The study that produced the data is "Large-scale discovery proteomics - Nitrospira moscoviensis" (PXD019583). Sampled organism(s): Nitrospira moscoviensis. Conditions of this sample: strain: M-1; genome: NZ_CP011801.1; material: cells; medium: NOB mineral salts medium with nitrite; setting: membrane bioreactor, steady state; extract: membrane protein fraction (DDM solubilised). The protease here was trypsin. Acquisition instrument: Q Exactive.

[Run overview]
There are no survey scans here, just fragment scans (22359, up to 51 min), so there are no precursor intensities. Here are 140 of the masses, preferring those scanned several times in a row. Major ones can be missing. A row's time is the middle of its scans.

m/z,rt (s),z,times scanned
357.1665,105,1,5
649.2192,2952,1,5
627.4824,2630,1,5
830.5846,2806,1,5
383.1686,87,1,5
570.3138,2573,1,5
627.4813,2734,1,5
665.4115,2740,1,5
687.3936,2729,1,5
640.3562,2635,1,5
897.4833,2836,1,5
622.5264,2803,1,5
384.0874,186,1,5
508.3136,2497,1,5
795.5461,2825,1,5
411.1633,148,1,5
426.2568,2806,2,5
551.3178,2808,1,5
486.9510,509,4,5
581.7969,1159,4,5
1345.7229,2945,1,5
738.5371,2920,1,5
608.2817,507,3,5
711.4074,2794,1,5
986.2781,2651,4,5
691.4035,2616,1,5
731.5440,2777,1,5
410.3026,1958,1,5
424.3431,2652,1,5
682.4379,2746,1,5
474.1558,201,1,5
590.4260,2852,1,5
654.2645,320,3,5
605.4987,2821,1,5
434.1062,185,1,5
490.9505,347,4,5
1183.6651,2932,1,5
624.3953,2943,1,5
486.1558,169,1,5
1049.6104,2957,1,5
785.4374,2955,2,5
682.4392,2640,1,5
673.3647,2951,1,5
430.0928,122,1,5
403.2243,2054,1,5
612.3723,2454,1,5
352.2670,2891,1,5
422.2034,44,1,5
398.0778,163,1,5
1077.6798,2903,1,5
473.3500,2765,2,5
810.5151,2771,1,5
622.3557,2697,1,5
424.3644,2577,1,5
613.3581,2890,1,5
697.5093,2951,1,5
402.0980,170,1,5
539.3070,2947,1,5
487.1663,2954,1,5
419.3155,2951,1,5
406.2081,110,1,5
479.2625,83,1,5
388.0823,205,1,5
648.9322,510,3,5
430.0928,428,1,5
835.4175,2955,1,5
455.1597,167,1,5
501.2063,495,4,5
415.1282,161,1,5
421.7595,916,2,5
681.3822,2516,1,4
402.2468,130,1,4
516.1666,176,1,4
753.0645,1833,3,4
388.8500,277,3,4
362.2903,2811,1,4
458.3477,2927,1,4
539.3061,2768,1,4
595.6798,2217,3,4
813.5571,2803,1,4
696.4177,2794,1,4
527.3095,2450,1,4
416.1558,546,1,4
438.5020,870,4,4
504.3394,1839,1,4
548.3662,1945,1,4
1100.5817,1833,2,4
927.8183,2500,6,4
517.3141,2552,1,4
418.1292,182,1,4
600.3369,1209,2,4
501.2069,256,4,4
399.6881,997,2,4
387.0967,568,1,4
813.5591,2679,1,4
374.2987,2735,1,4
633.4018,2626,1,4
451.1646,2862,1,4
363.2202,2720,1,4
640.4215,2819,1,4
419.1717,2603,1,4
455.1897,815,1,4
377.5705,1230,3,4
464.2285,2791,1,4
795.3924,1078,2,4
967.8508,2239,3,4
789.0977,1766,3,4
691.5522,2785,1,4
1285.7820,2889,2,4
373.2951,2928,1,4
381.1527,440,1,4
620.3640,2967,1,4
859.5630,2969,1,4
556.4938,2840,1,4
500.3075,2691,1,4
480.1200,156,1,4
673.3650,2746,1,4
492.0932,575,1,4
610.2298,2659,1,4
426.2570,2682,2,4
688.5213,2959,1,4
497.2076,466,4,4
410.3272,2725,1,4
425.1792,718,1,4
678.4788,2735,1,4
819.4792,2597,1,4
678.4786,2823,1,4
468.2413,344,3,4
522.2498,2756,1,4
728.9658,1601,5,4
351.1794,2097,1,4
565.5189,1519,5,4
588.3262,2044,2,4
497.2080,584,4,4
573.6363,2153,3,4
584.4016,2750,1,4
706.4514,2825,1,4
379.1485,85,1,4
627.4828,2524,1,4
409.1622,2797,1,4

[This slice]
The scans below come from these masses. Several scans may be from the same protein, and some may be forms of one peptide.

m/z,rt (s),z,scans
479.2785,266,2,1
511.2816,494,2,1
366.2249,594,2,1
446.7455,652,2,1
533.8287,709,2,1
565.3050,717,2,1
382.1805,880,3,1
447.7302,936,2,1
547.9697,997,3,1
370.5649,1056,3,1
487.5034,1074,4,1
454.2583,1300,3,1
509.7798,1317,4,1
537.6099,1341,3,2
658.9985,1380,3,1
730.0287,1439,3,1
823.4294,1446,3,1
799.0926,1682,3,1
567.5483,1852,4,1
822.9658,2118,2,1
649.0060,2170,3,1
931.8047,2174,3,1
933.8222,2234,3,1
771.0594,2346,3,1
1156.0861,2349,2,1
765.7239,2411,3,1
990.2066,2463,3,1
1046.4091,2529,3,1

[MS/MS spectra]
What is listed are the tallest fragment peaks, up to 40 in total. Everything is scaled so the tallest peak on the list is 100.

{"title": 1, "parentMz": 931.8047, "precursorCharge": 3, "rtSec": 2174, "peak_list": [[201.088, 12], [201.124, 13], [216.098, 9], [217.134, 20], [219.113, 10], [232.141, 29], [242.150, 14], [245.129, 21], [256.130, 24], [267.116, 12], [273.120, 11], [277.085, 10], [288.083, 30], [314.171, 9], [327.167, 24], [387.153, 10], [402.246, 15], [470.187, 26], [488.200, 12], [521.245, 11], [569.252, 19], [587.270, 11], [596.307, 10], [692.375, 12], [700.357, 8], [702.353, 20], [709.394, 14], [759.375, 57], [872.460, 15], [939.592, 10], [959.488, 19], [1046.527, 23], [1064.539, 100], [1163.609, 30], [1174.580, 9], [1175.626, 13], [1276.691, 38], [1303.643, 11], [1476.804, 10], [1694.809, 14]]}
Peak assignments: [(402.25, "y_3"), (702.35, "y_6"), (759.38, "y_7"), (872.46, "y_8"), (959.49, "y_9"), (1046.53, "y_10"), (1174.58, "y_11"), (1694.81, "y_15"), (201.09, "b_2"), (314.17, "b_3"), (596.31, "b_6-H2O"), (709.39, "b_7-H2O"), (273.12, "internal GSQ")]
Match: AELQATIGSQVPFFEQSSLGGQDNLR selected as M+1 [90%]

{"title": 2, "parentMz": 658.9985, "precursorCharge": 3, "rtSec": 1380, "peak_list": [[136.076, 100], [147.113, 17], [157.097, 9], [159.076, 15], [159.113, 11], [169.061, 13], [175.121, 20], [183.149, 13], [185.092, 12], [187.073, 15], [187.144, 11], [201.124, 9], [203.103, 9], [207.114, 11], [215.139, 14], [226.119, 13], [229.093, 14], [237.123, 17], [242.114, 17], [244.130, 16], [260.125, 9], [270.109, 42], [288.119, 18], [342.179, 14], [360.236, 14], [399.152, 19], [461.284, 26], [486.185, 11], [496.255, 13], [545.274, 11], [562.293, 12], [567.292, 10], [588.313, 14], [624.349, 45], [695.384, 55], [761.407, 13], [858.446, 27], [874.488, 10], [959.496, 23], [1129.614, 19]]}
Peak assignments: [(147.11, "y_1"), (360.24, "y_3"), (461.28, "y_4"), (624.35, "y_5"), (695.38, "y_6"), (858.45, "y_7"), (959.50, "y_8"), (1129.61, "y_10"), (187.07, "b_2"), (288.12, "b_3"), (169.06, "b_2-H2O"), (270.11, "b_3-H2O"), (399.15, "b_4-H2O"), (486.19, "b_5-H2O"), (159.08, "a_2"), (260.13, "a_3"), (187.14, "internal LT-CO"), (215.14, "internal LT"), (244.13, "internal DK"), (136.08, "immonium Y")]
Match: [Formyl]-SATESVDKGLTYAYTGRK [90%]

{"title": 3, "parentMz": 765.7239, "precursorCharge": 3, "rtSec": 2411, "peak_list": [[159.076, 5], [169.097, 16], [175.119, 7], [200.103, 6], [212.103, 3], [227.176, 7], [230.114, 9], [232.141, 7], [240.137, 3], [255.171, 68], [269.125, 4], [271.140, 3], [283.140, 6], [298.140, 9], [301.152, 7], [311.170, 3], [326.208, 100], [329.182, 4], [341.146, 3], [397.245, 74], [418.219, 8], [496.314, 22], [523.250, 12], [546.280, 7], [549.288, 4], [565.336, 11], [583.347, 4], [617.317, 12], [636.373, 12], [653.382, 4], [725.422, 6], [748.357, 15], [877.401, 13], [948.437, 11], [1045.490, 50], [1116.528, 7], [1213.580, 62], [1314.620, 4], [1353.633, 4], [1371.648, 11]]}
Peak assignments: [(175.12, "y_1"), (232.14, "y_2"), (418.22, "y_3"), (546.28, "y_4"), (617.32, "y_5"), (748.36, "y_6"), (877.40, "y_7"), (948.44, "y_8"), (1045.49, "y_9"), (523.25, "y_9++"), (1116.53, "y_10"), (1213.58, "y_11"), (1314.62, "y_12"), (1371.65, "y_13"), (255.17, "b_2"), (326.21, "b_3"), (397.25, "b_4"), (496.31, "b_5"), (583.35, "b_6"), (725.42, "b_8"), (1353.63, "y_13-H2O"), (565.34, "b_6-H2O"), (636.37, "b_7-H2O"), (227.18, "a_2"), (159.08, "internal SA"), (169.10, "internal PA"), (200.10, "internal AQ"), (212.10, "internal SAA-H2O"), (230.11, "internal SAA"), (240.14, "internal APA"), (271.14, "internal AAQ"), (298.14, "internal PAE"), (301.15, "internal SAAA"), (329.18, "internal AAVS")]
Match: [Formyl]-IIAAVSAAAQGTPAPAEMAQWGR [90%]

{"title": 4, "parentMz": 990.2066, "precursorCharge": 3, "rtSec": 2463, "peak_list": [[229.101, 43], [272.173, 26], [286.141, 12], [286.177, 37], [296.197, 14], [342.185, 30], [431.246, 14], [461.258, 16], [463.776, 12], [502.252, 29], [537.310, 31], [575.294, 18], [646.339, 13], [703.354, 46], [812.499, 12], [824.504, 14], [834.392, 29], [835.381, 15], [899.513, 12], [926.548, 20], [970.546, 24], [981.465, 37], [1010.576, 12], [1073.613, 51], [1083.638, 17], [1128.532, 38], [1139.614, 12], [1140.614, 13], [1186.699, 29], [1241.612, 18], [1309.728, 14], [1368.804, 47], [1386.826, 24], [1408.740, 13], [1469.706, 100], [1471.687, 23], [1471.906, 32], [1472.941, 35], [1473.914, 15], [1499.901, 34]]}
Peak assignments: [(431.25, "y_3"), (575.29, "y_5"), (646.34, "y_6"), (703.35, "y_7"), (834.39, "y_8"), (981.47, "y_9"), (1128.53, "y_10"), (1241.61, "y_11"), (1469.71, "y_13"), (286.18, "b_3"), (812.50, "b_8"), (926.55, "b_9"), (463.78, "b_9++"), (1073.61, "b_10"), (537.31, "b_10++"), (1186.70, "b_11"), (1386.83, "b_13"), (1499.90, "b_14"), (1368.80, "b_13-H2O"), (1471.91, "a_14"), (229.10, "internal PM"), (342.19, "internal IPM")]
Match: TALLASRVNFLLSIPMLFFMGAGSHFK [99%]

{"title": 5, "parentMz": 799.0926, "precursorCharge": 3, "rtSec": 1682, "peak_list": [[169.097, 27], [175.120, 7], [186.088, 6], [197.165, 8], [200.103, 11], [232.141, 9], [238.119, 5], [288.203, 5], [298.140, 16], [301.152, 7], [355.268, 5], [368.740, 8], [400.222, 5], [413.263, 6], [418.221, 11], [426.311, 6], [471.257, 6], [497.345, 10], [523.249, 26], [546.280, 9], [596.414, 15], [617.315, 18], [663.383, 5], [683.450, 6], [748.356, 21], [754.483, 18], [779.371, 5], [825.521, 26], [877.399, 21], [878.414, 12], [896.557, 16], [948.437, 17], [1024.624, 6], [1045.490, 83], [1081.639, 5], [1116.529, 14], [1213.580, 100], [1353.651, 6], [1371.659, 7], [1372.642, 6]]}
Compared with scan 3, the neutral mass is about 100.11 Da heavier. Recurring here: scan 3's y_6, y_7, y_8, y_9, y_9++, y_10, y_11 and y_13. Moved by the same mass: that scan's b_2 to 355.27 (b_3 here), b_3 to 426.31 (b_4 here), b_4 to 497.35 (b_5 here), b_5 to 596.41 (b_6 here), b_6 to 683.45 (b_7 here).
Peak assignments: [(175.12, "y_1"), (232.14, "y_2"), (418.22, "y_3"), (546.28, "y_4"), (617.32, "y_5"), (748.36, "y_6"), (877.40, "y_7"), (948.44, "y_8"), (1045.49, "y_9"), (523.25, "y_9++"), (1116.53, "y_10"), (1213.58, "y_11"), (1371.66, "y_13"), (355.27, "b_3"), (426.31, "b_4"), (497.35, "b_5"), (596.41, "b_6"), (683.45, "b_7"), (754.48, "b_8"), (825.52, "b_9"), (413.26, "b_9++"), (896.56, "b_10"), (1024.62, "b_11"), (1081.64, "b_12"), (1353.65, "y_13-H2O"), (368.74, "b_8-H2O++"), (169.10, "internal PA"), (186.09, "internal QG"), (200.10, "internal AQ"), (298.14, "internal PAE"), (301.15, "internal SAAA")]
Match: KIIAAVSAAAQGTPAPAEMAQWGR [99%]

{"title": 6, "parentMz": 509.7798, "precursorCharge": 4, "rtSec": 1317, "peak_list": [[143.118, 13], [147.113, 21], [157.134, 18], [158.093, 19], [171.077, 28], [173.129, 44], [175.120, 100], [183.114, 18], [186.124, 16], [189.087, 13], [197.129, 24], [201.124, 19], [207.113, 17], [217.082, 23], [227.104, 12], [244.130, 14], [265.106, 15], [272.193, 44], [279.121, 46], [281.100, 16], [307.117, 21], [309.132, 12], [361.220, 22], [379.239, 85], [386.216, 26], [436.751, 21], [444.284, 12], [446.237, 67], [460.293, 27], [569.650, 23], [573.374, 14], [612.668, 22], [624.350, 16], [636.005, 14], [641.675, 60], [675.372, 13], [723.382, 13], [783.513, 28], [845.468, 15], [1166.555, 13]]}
Peak assignments: [(175.12, "y_1"), (272.19, "y_4++"), (379.24, "y_6++"), (436.75, "y_7++"), (569.65, "y_14+++"), (612.67, "y_15+++"), (641.68, "y_16+++"), (201.12, "b_2"), (158.09, "y_1-NH3"), (183.11, "b_2-H2O"), (173.13, "a_2"), (189.09, "internal SE-CO"), (217.08, "internal SE")]
Match: LSELVREHAEDVDRLVR [90%]

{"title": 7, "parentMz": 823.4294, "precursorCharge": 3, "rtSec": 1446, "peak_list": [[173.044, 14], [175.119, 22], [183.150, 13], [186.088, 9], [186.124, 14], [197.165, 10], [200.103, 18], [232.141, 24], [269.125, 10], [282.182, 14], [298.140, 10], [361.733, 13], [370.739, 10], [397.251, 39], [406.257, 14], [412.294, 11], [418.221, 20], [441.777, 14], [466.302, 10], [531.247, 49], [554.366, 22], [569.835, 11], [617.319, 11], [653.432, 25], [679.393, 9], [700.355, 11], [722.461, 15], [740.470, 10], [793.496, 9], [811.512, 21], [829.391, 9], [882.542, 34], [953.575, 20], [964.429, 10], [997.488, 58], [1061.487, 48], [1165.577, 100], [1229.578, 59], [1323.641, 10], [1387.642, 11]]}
Relative to scan 5, the neutral mass is about 73.01 Da heavier. Recurring here: scan 5's y_1, y_2, y_3 and y_5.
Peak assignments: [(175.12, "y_1"), (232.14, "y_2"), (418.22, "y_3"), (617.32, "y_5"), (964.43, "y_8"), (1061.49, "y_9"), (531.25, "y_9++"), (1229.58, "y_11"), (1387.64, "y_13"), (829.39, "y_16++"), (186.12, "b_1"), (412.29, "b_3"), (554.37, "b_5"), (653.43, "b_6"), (740.47, "b_7"), (370.74, "b_7++"), (811.51, "b_8"), (406.26, "b_8++"), (882.54, "b_9"), (441.78, "b_9++"), (953.58, "b_10"), (569.84, "b_12++"), (700.36, "y_6-CH4SO"), (997.49, "y_9-CH4SO"), (1165.58, "y_11-CH4SO"), (1323.64, "y_13-CH4SO"), (282.18, "b_2-NH3"), (466.30, "b_4-NH3"), (722.46, "b_7-H2O"), (361.73, "b_7-H2O++"), (793.50, "b_8-H2O"), (397.25, "b_8-H2O++"), (186.09, "internal QG"), (200.10, "internal AQ"), (298.14, "internal PAE")]
Match: [Carbamidomethyl]-KIIAAVSAAAQGTPAPAEM[Oxidation]AQWGR [85%] / K[Carbamidomethyl]IIAAVSAAAQGTPAPAEM[Oxidation]AQWGR [5%]

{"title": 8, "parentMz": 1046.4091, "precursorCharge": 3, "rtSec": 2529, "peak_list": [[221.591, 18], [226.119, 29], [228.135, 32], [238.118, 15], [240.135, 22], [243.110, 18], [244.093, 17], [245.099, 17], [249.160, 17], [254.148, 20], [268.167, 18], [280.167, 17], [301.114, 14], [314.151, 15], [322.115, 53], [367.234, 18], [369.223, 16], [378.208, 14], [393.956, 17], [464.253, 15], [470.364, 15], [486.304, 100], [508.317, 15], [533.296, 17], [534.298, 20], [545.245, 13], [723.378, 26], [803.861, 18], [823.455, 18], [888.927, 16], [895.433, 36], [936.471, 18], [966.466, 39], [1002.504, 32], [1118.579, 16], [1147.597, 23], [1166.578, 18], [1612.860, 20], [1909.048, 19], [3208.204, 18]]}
Peak assignments: no assignments
Match: not identified

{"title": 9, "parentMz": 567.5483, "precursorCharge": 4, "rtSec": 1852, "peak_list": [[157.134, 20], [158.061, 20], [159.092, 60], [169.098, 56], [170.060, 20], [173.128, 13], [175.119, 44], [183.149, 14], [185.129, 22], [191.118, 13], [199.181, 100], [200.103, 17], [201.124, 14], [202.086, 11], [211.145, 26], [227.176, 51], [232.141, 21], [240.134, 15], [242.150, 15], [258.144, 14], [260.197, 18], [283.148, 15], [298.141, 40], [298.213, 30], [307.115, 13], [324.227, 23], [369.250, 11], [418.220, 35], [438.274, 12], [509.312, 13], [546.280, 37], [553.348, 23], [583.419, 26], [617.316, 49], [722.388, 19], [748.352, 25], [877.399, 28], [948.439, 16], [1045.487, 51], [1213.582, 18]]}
Against scan 3, this peptide measures about 27.99 Da lighter. Shared peaks include that scan's y_3, y_4, y_5, y_6, y_7, y_8, y_9 and y_11. Shifted by that mass: that scan's b_4 to 369.25.
Peak assignments: [(175.12, "y_1"), (232.14, "y_2"), (418.22, "y_3"), (546.28, "y_4"), (617.32, "y_5"), (748.35, "y_6"), (877.40, "y_7"), (948.44, "y_8"), (1045.49, "y_9"), (1213.58, "y_11"), (227.18, "b_2"), (298.21, "b_3"), (369.25, "b_4"), (199.18, "a_2"), (157.13, "internal IA-CO"), (169.10, "internal PA"), (185.13, "internal IA"), (200.10, "internal AQ"), (240.13, "internal APA"), (242.15, "internal AAV"), (258.14, "internal AVS"), (298.14, "internal PAE"), (159.09, "immonium W")]
Match: IIAAVSAAAQGTPAPAEMAQWGR [99%]

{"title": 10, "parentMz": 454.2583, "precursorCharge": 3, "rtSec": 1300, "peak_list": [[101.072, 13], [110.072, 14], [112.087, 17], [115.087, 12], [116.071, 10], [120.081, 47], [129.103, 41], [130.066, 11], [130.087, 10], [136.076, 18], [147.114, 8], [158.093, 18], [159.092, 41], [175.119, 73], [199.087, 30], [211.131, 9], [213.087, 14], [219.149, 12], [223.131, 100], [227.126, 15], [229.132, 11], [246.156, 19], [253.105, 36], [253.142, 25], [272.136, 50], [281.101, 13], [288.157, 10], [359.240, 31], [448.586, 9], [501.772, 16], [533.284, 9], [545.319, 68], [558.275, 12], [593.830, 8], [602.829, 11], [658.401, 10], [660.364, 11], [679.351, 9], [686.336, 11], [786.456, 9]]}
Peak assignments: [(175.12, "y_1"), (246.16, "y_2"), (359.24, "y_3"), (545.32, "y_4"), (658.40, "y_5"), (786.46, "y_6"), (602.83, "y_9++"), (272.14, "b_2"), (288.16, "b_4++"), (501.77, "b_7++"), (593.83, "b_9++"), (158.09, "y_1-NH3"), (229.13, "y_2-NH3"), (558.28, "b_4-NH3"), (686.34, "b_5-NH3"), (448.59, "p-NH3+++"), (101.07, "immonium Q"), (112.09, "immonium R-NH3"), (120.08, "immonium F"), (159.09, "immonium W")]
Match: RDFRQLWIAR [99%]

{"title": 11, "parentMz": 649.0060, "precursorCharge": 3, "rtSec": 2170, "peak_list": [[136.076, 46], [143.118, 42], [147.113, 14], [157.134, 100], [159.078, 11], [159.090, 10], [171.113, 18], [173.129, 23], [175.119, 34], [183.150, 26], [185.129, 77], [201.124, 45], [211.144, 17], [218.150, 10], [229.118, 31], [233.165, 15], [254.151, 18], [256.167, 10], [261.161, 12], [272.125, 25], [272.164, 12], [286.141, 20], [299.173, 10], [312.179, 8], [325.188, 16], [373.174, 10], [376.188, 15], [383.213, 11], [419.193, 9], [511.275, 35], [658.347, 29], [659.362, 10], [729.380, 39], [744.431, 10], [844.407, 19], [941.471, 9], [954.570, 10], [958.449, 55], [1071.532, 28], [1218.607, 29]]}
Peak assignments: [(175.12, "y_1"), (312.18, "y_2"), (383.21, "y_3"), (511.28, "y_5"), (658.35, "y_6"), (729.38, "y_7"), (844.41, "y_8"), (958.45, "y_9"), (1071.53, "y_10"), (1218.61, "y_11"), (185.13, "b_2"), (256.17, "b_3"), (325.19, "b_4-H2O"), (157.13, "a_2"), (143.12, "internal LG-CO"), (159.08, "internal AS"), (171.11, "internal LG"), (173.13, "internal SL-CO"), (201.12, "internal SL"), (233.17, "internal FI-CO"), (261.16, "internal FI"), (272.13, "internal GDV"), (286.14, "internal LGD"), (373.17, "internal SLGD"), (419.19, "internal GDVF")]
Match: ALASLGDVFINDAFGAAHR [99%]

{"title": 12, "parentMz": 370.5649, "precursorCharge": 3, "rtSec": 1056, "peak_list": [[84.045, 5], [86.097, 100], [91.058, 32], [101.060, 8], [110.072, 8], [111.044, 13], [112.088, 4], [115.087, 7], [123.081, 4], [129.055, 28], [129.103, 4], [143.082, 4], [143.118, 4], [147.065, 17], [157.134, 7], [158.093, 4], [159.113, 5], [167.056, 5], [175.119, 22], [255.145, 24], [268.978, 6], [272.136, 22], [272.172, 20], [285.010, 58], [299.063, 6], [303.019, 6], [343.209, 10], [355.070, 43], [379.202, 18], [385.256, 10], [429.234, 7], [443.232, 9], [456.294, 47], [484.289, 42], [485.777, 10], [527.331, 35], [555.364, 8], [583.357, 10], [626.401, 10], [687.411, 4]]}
Peak assignments: [(175.12, "y_1"), (272.17, "y_2"), (385.26, "y_3"), (456.29, "y_4"), (527.33, "y_5"), (626.40, "y_6"), (272.14, "b_2"), (484.29, "b_4"), (583.36, "b_5"), (158.09, "y_1-NH3"), (255.15, "y_2-NH3"), (343.21, "a_3"), (555.36, "a_5"), (115.09, "internal AA-CO"), (143.08, "internal AA"), (86.10, "immonium L/I"), (112.09, "immonium R-NH3")]
Match: RDVIVAALPR [99%]

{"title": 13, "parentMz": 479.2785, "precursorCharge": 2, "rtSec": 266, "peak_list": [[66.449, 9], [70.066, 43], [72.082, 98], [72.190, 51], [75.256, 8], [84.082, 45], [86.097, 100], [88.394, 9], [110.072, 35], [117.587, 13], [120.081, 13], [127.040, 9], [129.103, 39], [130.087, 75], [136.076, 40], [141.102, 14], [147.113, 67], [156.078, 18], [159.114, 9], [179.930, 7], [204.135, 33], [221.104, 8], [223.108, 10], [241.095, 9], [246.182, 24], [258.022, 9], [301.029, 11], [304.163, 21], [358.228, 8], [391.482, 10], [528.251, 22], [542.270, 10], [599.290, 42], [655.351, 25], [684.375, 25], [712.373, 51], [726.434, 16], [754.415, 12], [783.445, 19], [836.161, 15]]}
Peak assignments: no assignments
Match: unassigned

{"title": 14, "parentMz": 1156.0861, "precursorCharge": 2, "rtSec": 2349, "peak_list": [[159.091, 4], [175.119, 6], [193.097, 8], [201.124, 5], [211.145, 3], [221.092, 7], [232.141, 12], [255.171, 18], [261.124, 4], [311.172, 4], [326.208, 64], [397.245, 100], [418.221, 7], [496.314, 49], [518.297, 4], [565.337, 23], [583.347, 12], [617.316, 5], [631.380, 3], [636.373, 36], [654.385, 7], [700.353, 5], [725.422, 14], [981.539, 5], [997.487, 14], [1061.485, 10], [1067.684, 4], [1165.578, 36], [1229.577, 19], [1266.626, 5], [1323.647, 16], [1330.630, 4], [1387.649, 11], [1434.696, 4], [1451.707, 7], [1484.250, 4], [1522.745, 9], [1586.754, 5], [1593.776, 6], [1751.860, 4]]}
Compared with scan 3, the neutral mass is about 16.01 Da heavier. Shared peaks include that scan's b_4, b_5, b_6, b_8, y_1, y_2, y_3 and y_5. Shifted by that mass: that scan's y_9 to 1061.49, y_11 to 1229.58, y_12 to 1330.63, y_13 to 1387.65.
Peak assignments: [(175.12, "y_1"), (232.14, "y_2"), (418.22, "y_3"), (617.32, "y_5"), (1061.49, "y_9"), (1229.58, "y_11"), (1330.63, "y_12"), (1387.65, "y_13"), (1586.75, "y_15"), (255.17, "b_2"), (326.21, "b_3"), (397.25, "b_4"), (496.31, "b_5"), (583.35, "b_6"), (654.39, "b_7"), (725.42, "b_8"), (981.54, "b_11"), (700.35, "y_6-CH4SO"), (997.49, "y_9-CH4SO"), (1165.58, "y_11-CH4SO"), (1266.63, "y_12-CH4SO"), (1323.65, "y_13-CH4SO"), (1451.71, "y_14-CH4SO"), (1522.75, "y_15-CH4SO"), (1593.78, "y_16-CH4SO"), (1751.86, "y_18-CH4SO"), (565.34, "b_6-H2O"), (636.37, "b_7-H2O"), (159.09, "immonium W")]
Match: [Formyl]-IIAAVSAAAQGTPAPAEM[Oxidation]AQWGR [90%]

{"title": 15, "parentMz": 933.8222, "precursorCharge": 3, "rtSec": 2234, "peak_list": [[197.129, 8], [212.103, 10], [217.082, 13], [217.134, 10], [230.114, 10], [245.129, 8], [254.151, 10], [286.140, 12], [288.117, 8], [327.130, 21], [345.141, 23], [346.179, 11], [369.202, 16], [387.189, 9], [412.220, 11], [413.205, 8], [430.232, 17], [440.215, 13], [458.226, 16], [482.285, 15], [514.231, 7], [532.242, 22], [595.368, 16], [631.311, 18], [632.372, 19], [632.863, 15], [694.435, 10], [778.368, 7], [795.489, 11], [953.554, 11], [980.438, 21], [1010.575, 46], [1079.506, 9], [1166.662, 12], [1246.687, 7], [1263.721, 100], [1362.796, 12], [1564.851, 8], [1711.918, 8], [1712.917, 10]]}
Peak assignments: [(369.20, "y_3"), (482.29, "y_4"), (595.37, "y_5"), (694.44, "y_6"), (795.49, "y_7"), (953.55, "y_9"), (1010.58, "y_10"), (1166.66, "y_12"), (1263.72, "y_13"), (1362.80, "y_14"), (1564.85, "y_16"), (1711.92, "y_17"), (230.11, "b_3"), (345.14, "b_4"), (458.23, "b_5"), (1246.69, "y_13-NH3"), (212.10, "b_3-H2O"), (327.13, "b_4-H2O"), (440.22, "b_5-H2O"), (430.23, "a_5"), (197.13, "internal VP"), (217.08, "internal TD"), (217.13, "internal PF-CO"), (245.13, "internal PF"), (254.15, "internal VPG"), (286.14, "internal GEV"), (288.12, "internal ATD"), (346.18, "internal PFT"), (387.19, "internal TGEV"), (532.24, "internal PFTGE"), (631.31, "internal PFTGEV"), (1712.92, "y_17 isotope")]
Match: GATDLPFTGEVFSDVPGVGGTTVIIGHR [99%]

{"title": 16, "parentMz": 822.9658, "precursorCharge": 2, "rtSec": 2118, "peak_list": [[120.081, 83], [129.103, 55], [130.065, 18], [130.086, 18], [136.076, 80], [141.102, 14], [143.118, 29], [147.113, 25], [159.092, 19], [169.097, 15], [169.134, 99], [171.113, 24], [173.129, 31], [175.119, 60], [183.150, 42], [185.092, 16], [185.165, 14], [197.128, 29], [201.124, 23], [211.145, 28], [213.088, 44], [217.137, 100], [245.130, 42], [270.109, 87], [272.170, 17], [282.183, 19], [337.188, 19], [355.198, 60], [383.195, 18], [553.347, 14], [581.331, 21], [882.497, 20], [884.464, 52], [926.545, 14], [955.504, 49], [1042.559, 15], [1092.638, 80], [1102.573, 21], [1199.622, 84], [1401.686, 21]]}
Peak assignments: [(147.11, "y_1"), (581.33, "y_5"), (882.50, "y_8"), (1092.64, "y_10"), (171.11, "b_2"), (383.20, "b_4"), (129.10, "y_1-H2O"), (130.09, "y_1-NH3"), (143.12, "a_2"), (355.20, "a_4"), (270.11, "internal PDG"), (120.08, "immonium F")]
Match: VAPDGLPITSISFSLK [90%]

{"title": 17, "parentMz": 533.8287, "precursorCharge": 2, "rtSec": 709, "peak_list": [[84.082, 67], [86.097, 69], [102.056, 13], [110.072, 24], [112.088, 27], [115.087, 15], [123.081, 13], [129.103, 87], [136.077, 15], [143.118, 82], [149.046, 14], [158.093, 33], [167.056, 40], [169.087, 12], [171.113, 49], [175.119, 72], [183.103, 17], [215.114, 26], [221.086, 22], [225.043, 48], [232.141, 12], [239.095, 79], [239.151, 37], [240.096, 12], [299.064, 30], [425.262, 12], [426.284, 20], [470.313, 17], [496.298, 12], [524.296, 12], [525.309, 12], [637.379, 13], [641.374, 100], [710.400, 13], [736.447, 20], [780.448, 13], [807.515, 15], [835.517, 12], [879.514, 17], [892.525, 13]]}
Peak assignments: [(175.12, "y_1"), (232.14, "y_2"), (641.37, "y_6"), (171.11, "b_2"), (426.28, "b_4"), (637.38, "b_6"), (736.45, "b_7"), (835.52, "b_8"), (158.09, "y_1-NH3"), (215.11, "y_2-NH3"), (780.45, "y_7-NH3"), (879.51, "y_8-NH3"), (143.12, "a_2"), (86.10, "immonium L/I"), (112.09, "immonium R-NH3")]
Match: GIVRPNVVGR [99%]

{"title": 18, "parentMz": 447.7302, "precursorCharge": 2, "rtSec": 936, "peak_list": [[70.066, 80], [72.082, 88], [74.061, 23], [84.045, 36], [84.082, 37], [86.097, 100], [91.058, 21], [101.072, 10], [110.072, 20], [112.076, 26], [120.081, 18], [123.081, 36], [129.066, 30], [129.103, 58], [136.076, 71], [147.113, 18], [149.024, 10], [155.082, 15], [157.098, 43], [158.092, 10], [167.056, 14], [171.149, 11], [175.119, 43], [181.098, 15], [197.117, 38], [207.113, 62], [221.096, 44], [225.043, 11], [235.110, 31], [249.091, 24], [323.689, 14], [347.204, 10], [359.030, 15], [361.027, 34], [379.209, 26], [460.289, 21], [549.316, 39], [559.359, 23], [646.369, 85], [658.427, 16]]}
Peak assignments: [(175.12, "y_1"), (379.21, "y_3"), (549.32, "y_5"), (646.37, "y_6"), (323.69, "y_6++"), (249.09, "b_2"), (158.09, "y_1-NH3"), (221.10, "a_2"), (70.07, "immonium P"), (74.06, "immonium T"), (86.10, "immonium L/I"), (120.08, "immonium F")]
Match: M[Oxidation]TPGIGFR [98%]

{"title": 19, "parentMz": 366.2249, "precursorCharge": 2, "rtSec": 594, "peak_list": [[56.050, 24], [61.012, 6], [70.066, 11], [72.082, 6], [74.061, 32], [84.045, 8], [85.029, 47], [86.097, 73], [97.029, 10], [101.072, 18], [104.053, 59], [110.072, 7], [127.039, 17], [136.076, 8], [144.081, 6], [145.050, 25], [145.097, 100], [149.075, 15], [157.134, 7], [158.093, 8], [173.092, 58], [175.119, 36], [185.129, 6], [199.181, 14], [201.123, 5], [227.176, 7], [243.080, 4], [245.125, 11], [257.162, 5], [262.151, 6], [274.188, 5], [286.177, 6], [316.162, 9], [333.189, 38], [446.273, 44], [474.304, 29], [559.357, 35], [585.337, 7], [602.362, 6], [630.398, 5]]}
Peak assignments: [(175.12, "y_1"), (262.15, "y_2"), (333.19, "y_3"), (446.27, "y_4"), (559.36, "y_5"), (630.40, "y_6"), (173.09, "b_2"), (286.18, "b_3"), (158.09, "y_1-NH3"), (245.13, "y_2-NH3"), (316.16, "y_3-NH3"), (74.06, "a_1"), (145.10, "a_2"), (157.13, "internal AL-CO"), (185.13, "internal AL"), (199.18, "internal LL-CO"), (227.18, "internal LL"), (86.10, "immonium L/I")]
Match: TALLASR [99%]

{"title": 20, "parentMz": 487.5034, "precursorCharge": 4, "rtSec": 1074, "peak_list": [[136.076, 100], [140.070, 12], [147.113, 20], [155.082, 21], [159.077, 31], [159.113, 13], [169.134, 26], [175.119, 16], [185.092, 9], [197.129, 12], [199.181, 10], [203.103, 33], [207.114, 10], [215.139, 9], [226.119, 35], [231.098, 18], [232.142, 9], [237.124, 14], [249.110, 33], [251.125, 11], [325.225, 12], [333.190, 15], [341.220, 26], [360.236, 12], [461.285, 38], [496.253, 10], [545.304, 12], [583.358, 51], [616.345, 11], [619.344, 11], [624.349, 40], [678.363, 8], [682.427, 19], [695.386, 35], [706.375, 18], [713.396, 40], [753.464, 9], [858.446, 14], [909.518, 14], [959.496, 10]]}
Against scan 2, the neutral mass is about 27.99 Da lighter. The peaks in common include that scan's y_1, y_3, y_4, y_5, y_6, y_7 and y_8.
Peak assignments: [(147.11, "y_1"), (360.24, "y_3"), (461.29, "y_4"), (624.35, "y_5"), (695.39, "y_6"), (858.45, "y_7"), (959.50, "y_8"), (159.08, "b_2"), (678.36, "y_6-NH3"), (136.08, "immonium Y")]
Match: SATESVDKGLTYAYTGRK [90%]

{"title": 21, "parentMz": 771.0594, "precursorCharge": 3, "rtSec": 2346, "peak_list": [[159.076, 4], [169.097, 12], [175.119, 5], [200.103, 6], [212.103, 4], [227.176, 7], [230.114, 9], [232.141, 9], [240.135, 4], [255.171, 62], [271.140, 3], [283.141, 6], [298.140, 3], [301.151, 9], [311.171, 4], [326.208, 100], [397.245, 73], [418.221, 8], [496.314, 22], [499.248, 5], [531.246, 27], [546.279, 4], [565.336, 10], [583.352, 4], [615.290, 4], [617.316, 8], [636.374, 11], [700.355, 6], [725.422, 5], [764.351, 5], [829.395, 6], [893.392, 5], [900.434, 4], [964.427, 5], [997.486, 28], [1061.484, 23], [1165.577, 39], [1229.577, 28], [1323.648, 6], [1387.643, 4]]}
The same neutral mass as scan 14, at another charge and at about the same time. Recurring here: scan 14's b_8, y_1, y_2, y_3, y_5, y_9, y_11 and y_13.
Peak assignments: [(175.12, "y_1"), (232.14, "y_2"), (418.22, "y_3"), (546.28, "y_4"), (617.32, "y_5"), (764.35, "y_6"), (893.39, "y_7"), (964.43, "y_8"), (1061.48, "y_9"), (531.25, "y_9++"), (1229.58, "y_11"), (615.29, "y_11++"), (1387.64, "y_13"), (829.40, "y_16++"), (255.17, "b_2"), (326.21, "b_3"), (397.25, "b_4"), (496.31, "b_5"), (583.35, "b_6"), (725.42, "b_8"), (700.36, "y_6-CH4SO"), (900.43, "y_8-CH4SO"), (997.49, "y_9-CH4SO"), (499.25, "y_9-CH4SO++"), (1165.58, "y_11-CH4SO"), (1323.65, "y_13-CH4SO"), (565.34, "b_6-H2O"), (636.37, "b_7-H2O"), (227.18, "a_2"), (159.08, "internal SA"), (169.10, "internal PA"), (200.10, "internal AQ"), (212.10, "internal SAA-H2O"), (230.11, "internal SAA"), (240.14, "internal APA"), (271.14, "internal AAQ"), (298.14, "internal PAE"), (301.15, "internal SAAA")]
Match: [Formyl]-IIAAVSAAAQGTPAPAEM[Oxidation]AQWGR [90%]

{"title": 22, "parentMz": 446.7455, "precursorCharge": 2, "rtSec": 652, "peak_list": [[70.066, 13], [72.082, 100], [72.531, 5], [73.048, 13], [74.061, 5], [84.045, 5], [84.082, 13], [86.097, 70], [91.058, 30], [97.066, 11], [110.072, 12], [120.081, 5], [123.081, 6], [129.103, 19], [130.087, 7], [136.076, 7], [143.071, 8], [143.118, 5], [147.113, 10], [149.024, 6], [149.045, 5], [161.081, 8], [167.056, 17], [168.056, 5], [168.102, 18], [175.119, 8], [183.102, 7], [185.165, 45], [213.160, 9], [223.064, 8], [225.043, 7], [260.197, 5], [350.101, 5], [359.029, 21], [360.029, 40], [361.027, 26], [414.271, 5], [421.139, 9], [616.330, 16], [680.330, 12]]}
Peak assignments: [(147.11, "y_1"), (260.20, "y_2"), (680.33, "y_6"), (213.16, "b_2"), (129.10, "y_1-H2O"), (130.09, "y_1-NH3"), (414.27, "y_4-CH4SO"), (616.33, "y_6-CH4SO"), (185.17, "a_2"), (350.10, "internal SDM[Oxidation]"), (421.14, "internal SDM[Oxidation]A"), (72.08, "immonium V"), (84.08, "immonium K-NH3"), (86.10, "immonium L/I")]
Match: VLSDM[Oxidation]AIK [90%]

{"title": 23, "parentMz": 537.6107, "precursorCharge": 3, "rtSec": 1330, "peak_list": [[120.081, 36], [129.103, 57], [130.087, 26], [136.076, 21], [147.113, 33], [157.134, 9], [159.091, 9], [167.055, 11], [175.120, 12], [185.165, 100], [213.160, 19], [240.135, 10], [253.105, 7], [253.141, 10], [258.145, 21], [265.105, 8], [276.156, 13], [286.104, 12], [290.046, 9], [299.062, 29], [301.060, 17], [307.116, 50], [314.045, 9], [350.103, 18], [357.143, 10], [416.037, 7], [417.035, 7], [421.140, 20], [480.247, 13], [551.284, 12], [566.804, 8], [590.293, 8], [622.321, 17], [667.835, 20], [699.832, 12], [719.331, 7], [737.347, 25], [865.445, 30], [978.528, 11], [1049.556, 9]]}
Compared with scan 22, this peptide measures about 718.33 Da heavier. The peaks in common include scan 22's b_2 and y_1. Moved by the same mass: that scan's y_2 to 978.53 (y_9 here).
Peak assignments: [(147.11, "y_1"), (276.16, "y_2"), (480.25, "y_4"), (551.28, "y_5"), (622.32, "y_6"), (737.35, "y_7"), (865.45, "y_8"), (978.53, "y_9"), (1049.56, "y_10"), (699.83, "y_13++"), (213.16, "b_2"), (129.10, "y_1-H2O"), (130.09, "y_1-NH3"), (258.15, "y_2-H2O"), (719.33, "y_7-H2O"), (590.29, "y_11-NH3++"), (667.84, "y_13-CH4SO++"), (185.17, "a_2"), (350.10, "internal SDM[Oxidation]"), (421.14, "internal SDM[Oxidation]A"), (120.08, "immonium F")]
Match: VLSDM[Oxidation]AIKDAAGFEK [99%]

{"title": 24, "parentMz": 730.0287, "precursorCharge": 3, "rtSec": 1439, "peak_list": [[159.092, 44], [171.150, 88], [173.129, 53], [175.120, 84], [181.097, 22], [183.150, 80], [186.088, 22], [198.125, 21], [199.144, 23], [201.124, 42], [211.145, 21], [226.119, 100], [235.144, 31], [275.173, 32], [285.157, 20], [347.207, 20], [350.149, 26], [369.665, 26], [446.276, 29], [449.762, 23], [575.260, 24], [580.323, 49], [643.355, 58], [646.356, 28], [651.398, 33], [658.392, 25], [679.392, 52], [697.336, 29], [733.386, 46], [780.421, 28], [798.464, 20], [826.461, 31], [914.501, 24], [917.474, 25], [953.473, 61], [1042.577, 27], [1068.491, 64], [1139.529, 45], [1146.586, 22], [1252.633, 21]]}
Peak assignments: [(175.12, "y_1"), (347.21, "y_3"), (446.28, "y_4"), (646.36, "y_6"), (733.39, "y_7"), (953.47, "y_9"), (1068.49, "y_10"), (1139.53, "y_11"), (1252.63, "y_12"), (199.14, "b_2"), (171.15, "a_2"), (350.15, "internal PDH"), (575.26, "internal PQPDH"), (697.34, "internal PDHYLA")]
Match: VVPQPDHYLAN[Deamidated]GYSAEVATR [99%]

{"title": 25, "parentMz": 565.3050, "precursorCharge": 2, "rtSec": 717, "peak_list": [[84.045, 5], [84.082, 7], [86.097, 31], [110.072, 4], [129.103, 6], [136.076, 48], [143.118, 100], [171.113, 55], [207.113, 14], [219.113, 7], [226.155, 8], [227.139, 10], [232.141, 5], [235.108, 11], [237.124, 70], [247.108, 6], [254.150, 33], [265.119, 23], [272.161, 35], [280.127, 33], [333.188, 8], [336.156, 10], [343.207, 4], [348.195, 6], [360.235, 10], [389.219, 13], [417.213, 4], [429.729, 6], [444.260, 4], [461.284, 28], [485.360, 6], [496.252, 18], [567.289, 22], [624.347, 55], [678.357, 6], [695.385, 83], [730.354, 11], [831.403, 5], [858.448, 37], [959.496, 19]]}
Against scan 20, this peptide measures about 817.39 Da lighter. Shared peaks include that scan's y_3, y_4, y_5, y_6, y_7 and y_8.
Peak assignments: [(360.24, "y_3"), (461.28, "y_4"), (624.35, "y_5"), (695.39, "y_6"), (348.20, "y_6++"), (858.45, "y_7"), (429.73, "y_7++"), (959.50, "y_8"), (171.11, "b_2"), (272.16, "b_3"), (129.10, "y_1-H2O"), (343.21, "y_3-NH3"), (444.26, "y_4-NH3"), (678.36, "y_6-NH3"), (254.15, "b_3-H2O"), (417.21, "b_4-H2O"), (143.12, "a_2"), (207.11, "internal YA-CO"), (235.11, "internal YA"), (237.12, "internal TY-CO"), (247.11, "internal TY-H2O"), (265.12, "internal TY"), (336.16, "internal TYA"), (84.08, "immonium K-NH3"), (86.10, "immonium L/I"), (136.08, "immonium Y")]
Match: GLTYAYTGRK [99%]

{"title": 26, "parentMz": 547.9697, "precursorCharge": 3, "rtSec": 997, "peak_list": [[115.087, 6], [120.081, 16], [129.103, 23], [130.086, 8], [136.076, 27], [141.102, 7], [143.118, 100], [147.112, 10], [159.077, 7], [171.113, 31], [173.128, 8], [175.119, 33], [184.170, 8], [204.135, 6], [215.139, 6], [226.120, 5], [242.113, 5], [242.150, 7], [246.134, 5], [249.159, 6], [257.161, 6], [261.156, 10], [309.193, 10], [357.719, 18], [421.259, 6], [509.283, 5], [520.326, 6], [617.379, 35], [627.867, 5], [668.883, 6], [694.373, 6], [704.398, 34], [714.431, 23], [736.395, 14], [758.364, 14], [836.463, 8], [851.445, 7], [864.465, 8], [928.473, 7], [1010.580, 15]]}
Peak assignments: [(175.12, "y_1"), (421.26, "y_3"), (520.33, "y_4"), (617.38, "y_5"), (309.19, "y_5++"), (714.43, "y_6"), (357.72, "y_6++"), (1010.58, "y_10"), (736.40, "y_14++"), (171.11, "b_2"), (242.15, "b_3"), (928.47, "b_10"), (257.16, "y_2-NH3"), (704.40, "y_14-CH4SO++"), (864.47, "b_10-CH4SO"), (143.12, "a_2"), (226.12, "internal PAG"), (120.08, "immonium F")]
Match: AVAM[Oxidation]SRPAGAPPVFVR [99%]

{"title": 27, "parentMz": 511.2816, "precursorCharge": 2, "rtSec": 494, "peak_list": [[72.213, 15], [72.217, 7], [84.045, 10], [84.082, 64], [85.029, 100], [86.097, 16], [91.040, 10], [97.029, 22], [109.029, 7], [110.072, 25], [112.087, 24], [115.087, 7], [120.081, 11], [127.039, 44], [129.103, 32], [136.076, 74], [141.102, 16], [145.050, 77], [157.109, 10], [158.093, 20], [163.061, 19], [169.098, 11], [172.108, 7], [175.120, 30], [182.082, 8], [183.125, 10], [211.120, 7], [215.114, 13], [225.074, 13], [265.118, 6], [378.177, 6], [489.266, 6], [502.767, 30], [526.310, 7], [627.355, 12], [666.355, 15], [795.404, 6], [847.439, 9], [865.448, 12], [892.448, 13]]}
Peak assignments: [(175.12, "y_1"), (666.36, "y_6"), (865.45, "y_8"), (526.31, "b_5"), (627.36, "b_6"), (847.44, "b_8"), (157.11, "y_1-H2O"), (158.09, "y_1-NH3"), (215.11, "y_2-NH3"), (378.18, "y_3-NH3"), (211.12, "b_2-NH3"), (502.77, "p-NH3++"), (84.05, "immonium Q-NH3"), (86.10, "immonium L/I"), (112.09, "immonium R-NH3"), (136.08, "immonium Y")]
Match: RAQGLTYGR [99%]

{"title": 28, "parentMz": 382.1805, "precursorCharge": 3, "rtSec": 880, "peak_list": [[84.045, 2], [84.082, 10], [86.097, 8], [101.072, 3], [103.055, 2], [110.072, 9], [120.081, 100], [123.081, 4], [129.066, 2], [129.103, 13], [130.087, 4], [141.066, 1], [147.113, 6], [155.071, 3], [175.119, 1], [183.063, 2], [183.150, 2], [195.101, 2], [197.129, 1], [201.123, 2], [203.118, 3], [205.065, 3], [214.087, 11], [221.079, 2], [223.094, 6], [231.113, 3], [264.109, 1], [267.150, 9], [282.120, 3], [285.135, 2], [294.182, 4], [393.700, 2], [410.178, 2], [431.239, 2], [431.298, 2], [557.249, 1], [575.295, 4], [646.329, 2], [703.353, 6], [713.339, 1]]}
Relative to scan 4, the neutral mass is about 1824.08 Da lighter. Shared peaks include that scan's y_3, y_5, y_6 and y_7.
Peak assignments: [(147.11, "y_1"), (294.18, "y_2"), (431.24, "y_3"), (575.30, "y_5"), (646.33, "y_6"), (703.35, "y_7"), (129.10, "y_1-H2O"), (130.09, "y_1-NH3"), (267.15, "a_2"), (101.07, "internal GA-CO"), (129.07, "internal GA"), (205.07, "internal M[Oxidation]G"), (264.11, "internal GSH-H2O"), (282.12, "internal GSH"), (285.14, "internal HF"), (84.08, "immonium K-NH3"), (110.07, "immonium H"), (120.08, "immonium F")]
Match: FFM[Oxidation]GAGSHFK [90%]

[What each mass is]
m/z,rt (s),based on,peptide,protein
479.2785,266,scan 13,unassigned,-
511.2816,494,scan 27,RAQGLTYGR,rplT
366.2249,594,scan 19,TALLASR,Urate oxidase N-terminal domain-containing protein (A0A0K2GHX6)
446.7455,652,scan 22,VLSDM[Oxidation]AIK,rplT
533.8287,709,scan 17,GIVRPNVVGR,Putative Surface antigen D15 (A0A0K2G862)
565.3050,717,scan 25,GLTYAYTGRK,rplT
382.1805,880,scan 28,FFM[Oxidation]GAGSHFK,Urate oxidase N-terminal domain-containing protein (A0A0K2GHX6)
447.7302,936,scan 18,M[Oxidation]TPGIGFR,Putative Surface antigen D15 (A0A0K2G862)
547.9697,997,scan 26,AVAM[Oxidation]SRPAGAPPVFVR,histidine kinase (A0A0K2G890)
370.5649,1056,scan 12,RDVIVAALPR,Uncharacterized protein (A0A0K2GD02)
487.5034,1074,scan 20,SATESVDKGLTYAYTGRK,rplT
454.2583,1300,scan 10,RDFRQLWIAR,rplT
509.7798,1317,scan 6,LSELVREHAEDVDRLVR,Uncharacterized protein (A0A0K2GD02)
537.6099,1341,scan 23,VLSDM[Oxidation]AIKDAAGFEK,rplT
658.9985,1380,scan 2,[Formyl]-SATESVDKGLTYAYTGRK,rplT
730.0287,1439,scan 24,VVPQPDHYLAN[Deamidated]GYSAEVATR,"Putative NADH-quinone oxidoreductase, subunit G (A0A0K2G6N0)"
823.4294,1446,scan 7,[Carbamidomethyl]-KIIAAVSAAAQGTPAPAEM[Oxidation]AQWGR (site uncertain),Urate oxidase N-terminal domain-containing protein (A0A0K2GHX6)
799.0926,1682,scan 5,KIIAAVSAAAQGTPAPAEMAQWGR,Urate oxidase N-terminal domain-containing protein (A0A0K2GHX6)
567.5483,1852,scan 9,IIAAVSAAAQGTPAPAEMAQWGR,Urate oxidase N-terminal domain-containing protein (A0A0K2GHX6)
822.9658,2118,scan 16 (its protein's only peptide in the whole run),VAPDGLPITSISFSLK,Trypsin-like serine protease (A0A0K2GHP7) (rests on one peptide)
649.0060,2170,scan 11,ALASLGDVFINDAFGAAHR,pgk
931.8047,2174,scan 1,AELQATIGSQVPFFEQSSLGGQDNLR selected as M+1,Putative Surface antigen D15 (A0A0K2G862)
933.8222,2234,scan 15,GATDLPFTGEVFSDVPGVGGTTVIIGHR,Putative Surface antigen D15 (A0A0K2G862)
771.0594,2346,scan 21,[Formyl]-IIAAVSAAAQGTPAPAEM[Oxidation]AQWGR,Urate oxidase N-terminal domain-containing protein (A0A0K2GHX6)
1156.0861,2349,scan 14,[Formyl]-IIAAVSAAAQGTPAPAEM[Oxidation]AQWGR,Urate oxidase N-terminal domain-containing protein (A0A0K2GHX6)
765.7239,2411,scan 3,[Formyl]-IIAAVSAAAQGTPAPAEMAQWGR,Urate oxidase N-terminal domain-containing protein (A0A0K2GHX6)
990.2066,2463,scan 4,TALLASRVNFLLSIPMLFFMGAGSHFK,Urate oxidase N-terminal domain-containing protein (A0A0K2GHX6)
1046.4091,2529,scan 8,unassigned,-

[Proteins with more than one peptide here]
- Scans 1, 15, 17 and 18: 4 peptides of Putative Surface antigen D15 (NITMOv2_0725, A0A0K2G862). These scans cover residues 189-216, 278-303 and 363-380 of its 400 residues.
- Scans 2, 10, 20, 22, 23, 25 and 27: 6 peptides of Large ribosomal subunit protein bL20 (rplT, A0A0K2G7B9). These scans cover residues 34-51, 55-64, 70-78 and 94-108 of its 122 residues.
- Scans 3, 4, 5, 7, 9, 14, 19, 21 and 28: 5 peptides of Urate oxidase N-terminal domain-containing protein (NITMOv2_4065, A0A0K2GHX6). These scans cover residues 145-195 of its 195 residues.
- Scans 6 and 12: 2 peptides of Uncharacterized protein (NITMOv2_2413, A0A0K2GD02). These scans cover residues 3-12 and 46-62 of its 100 residues.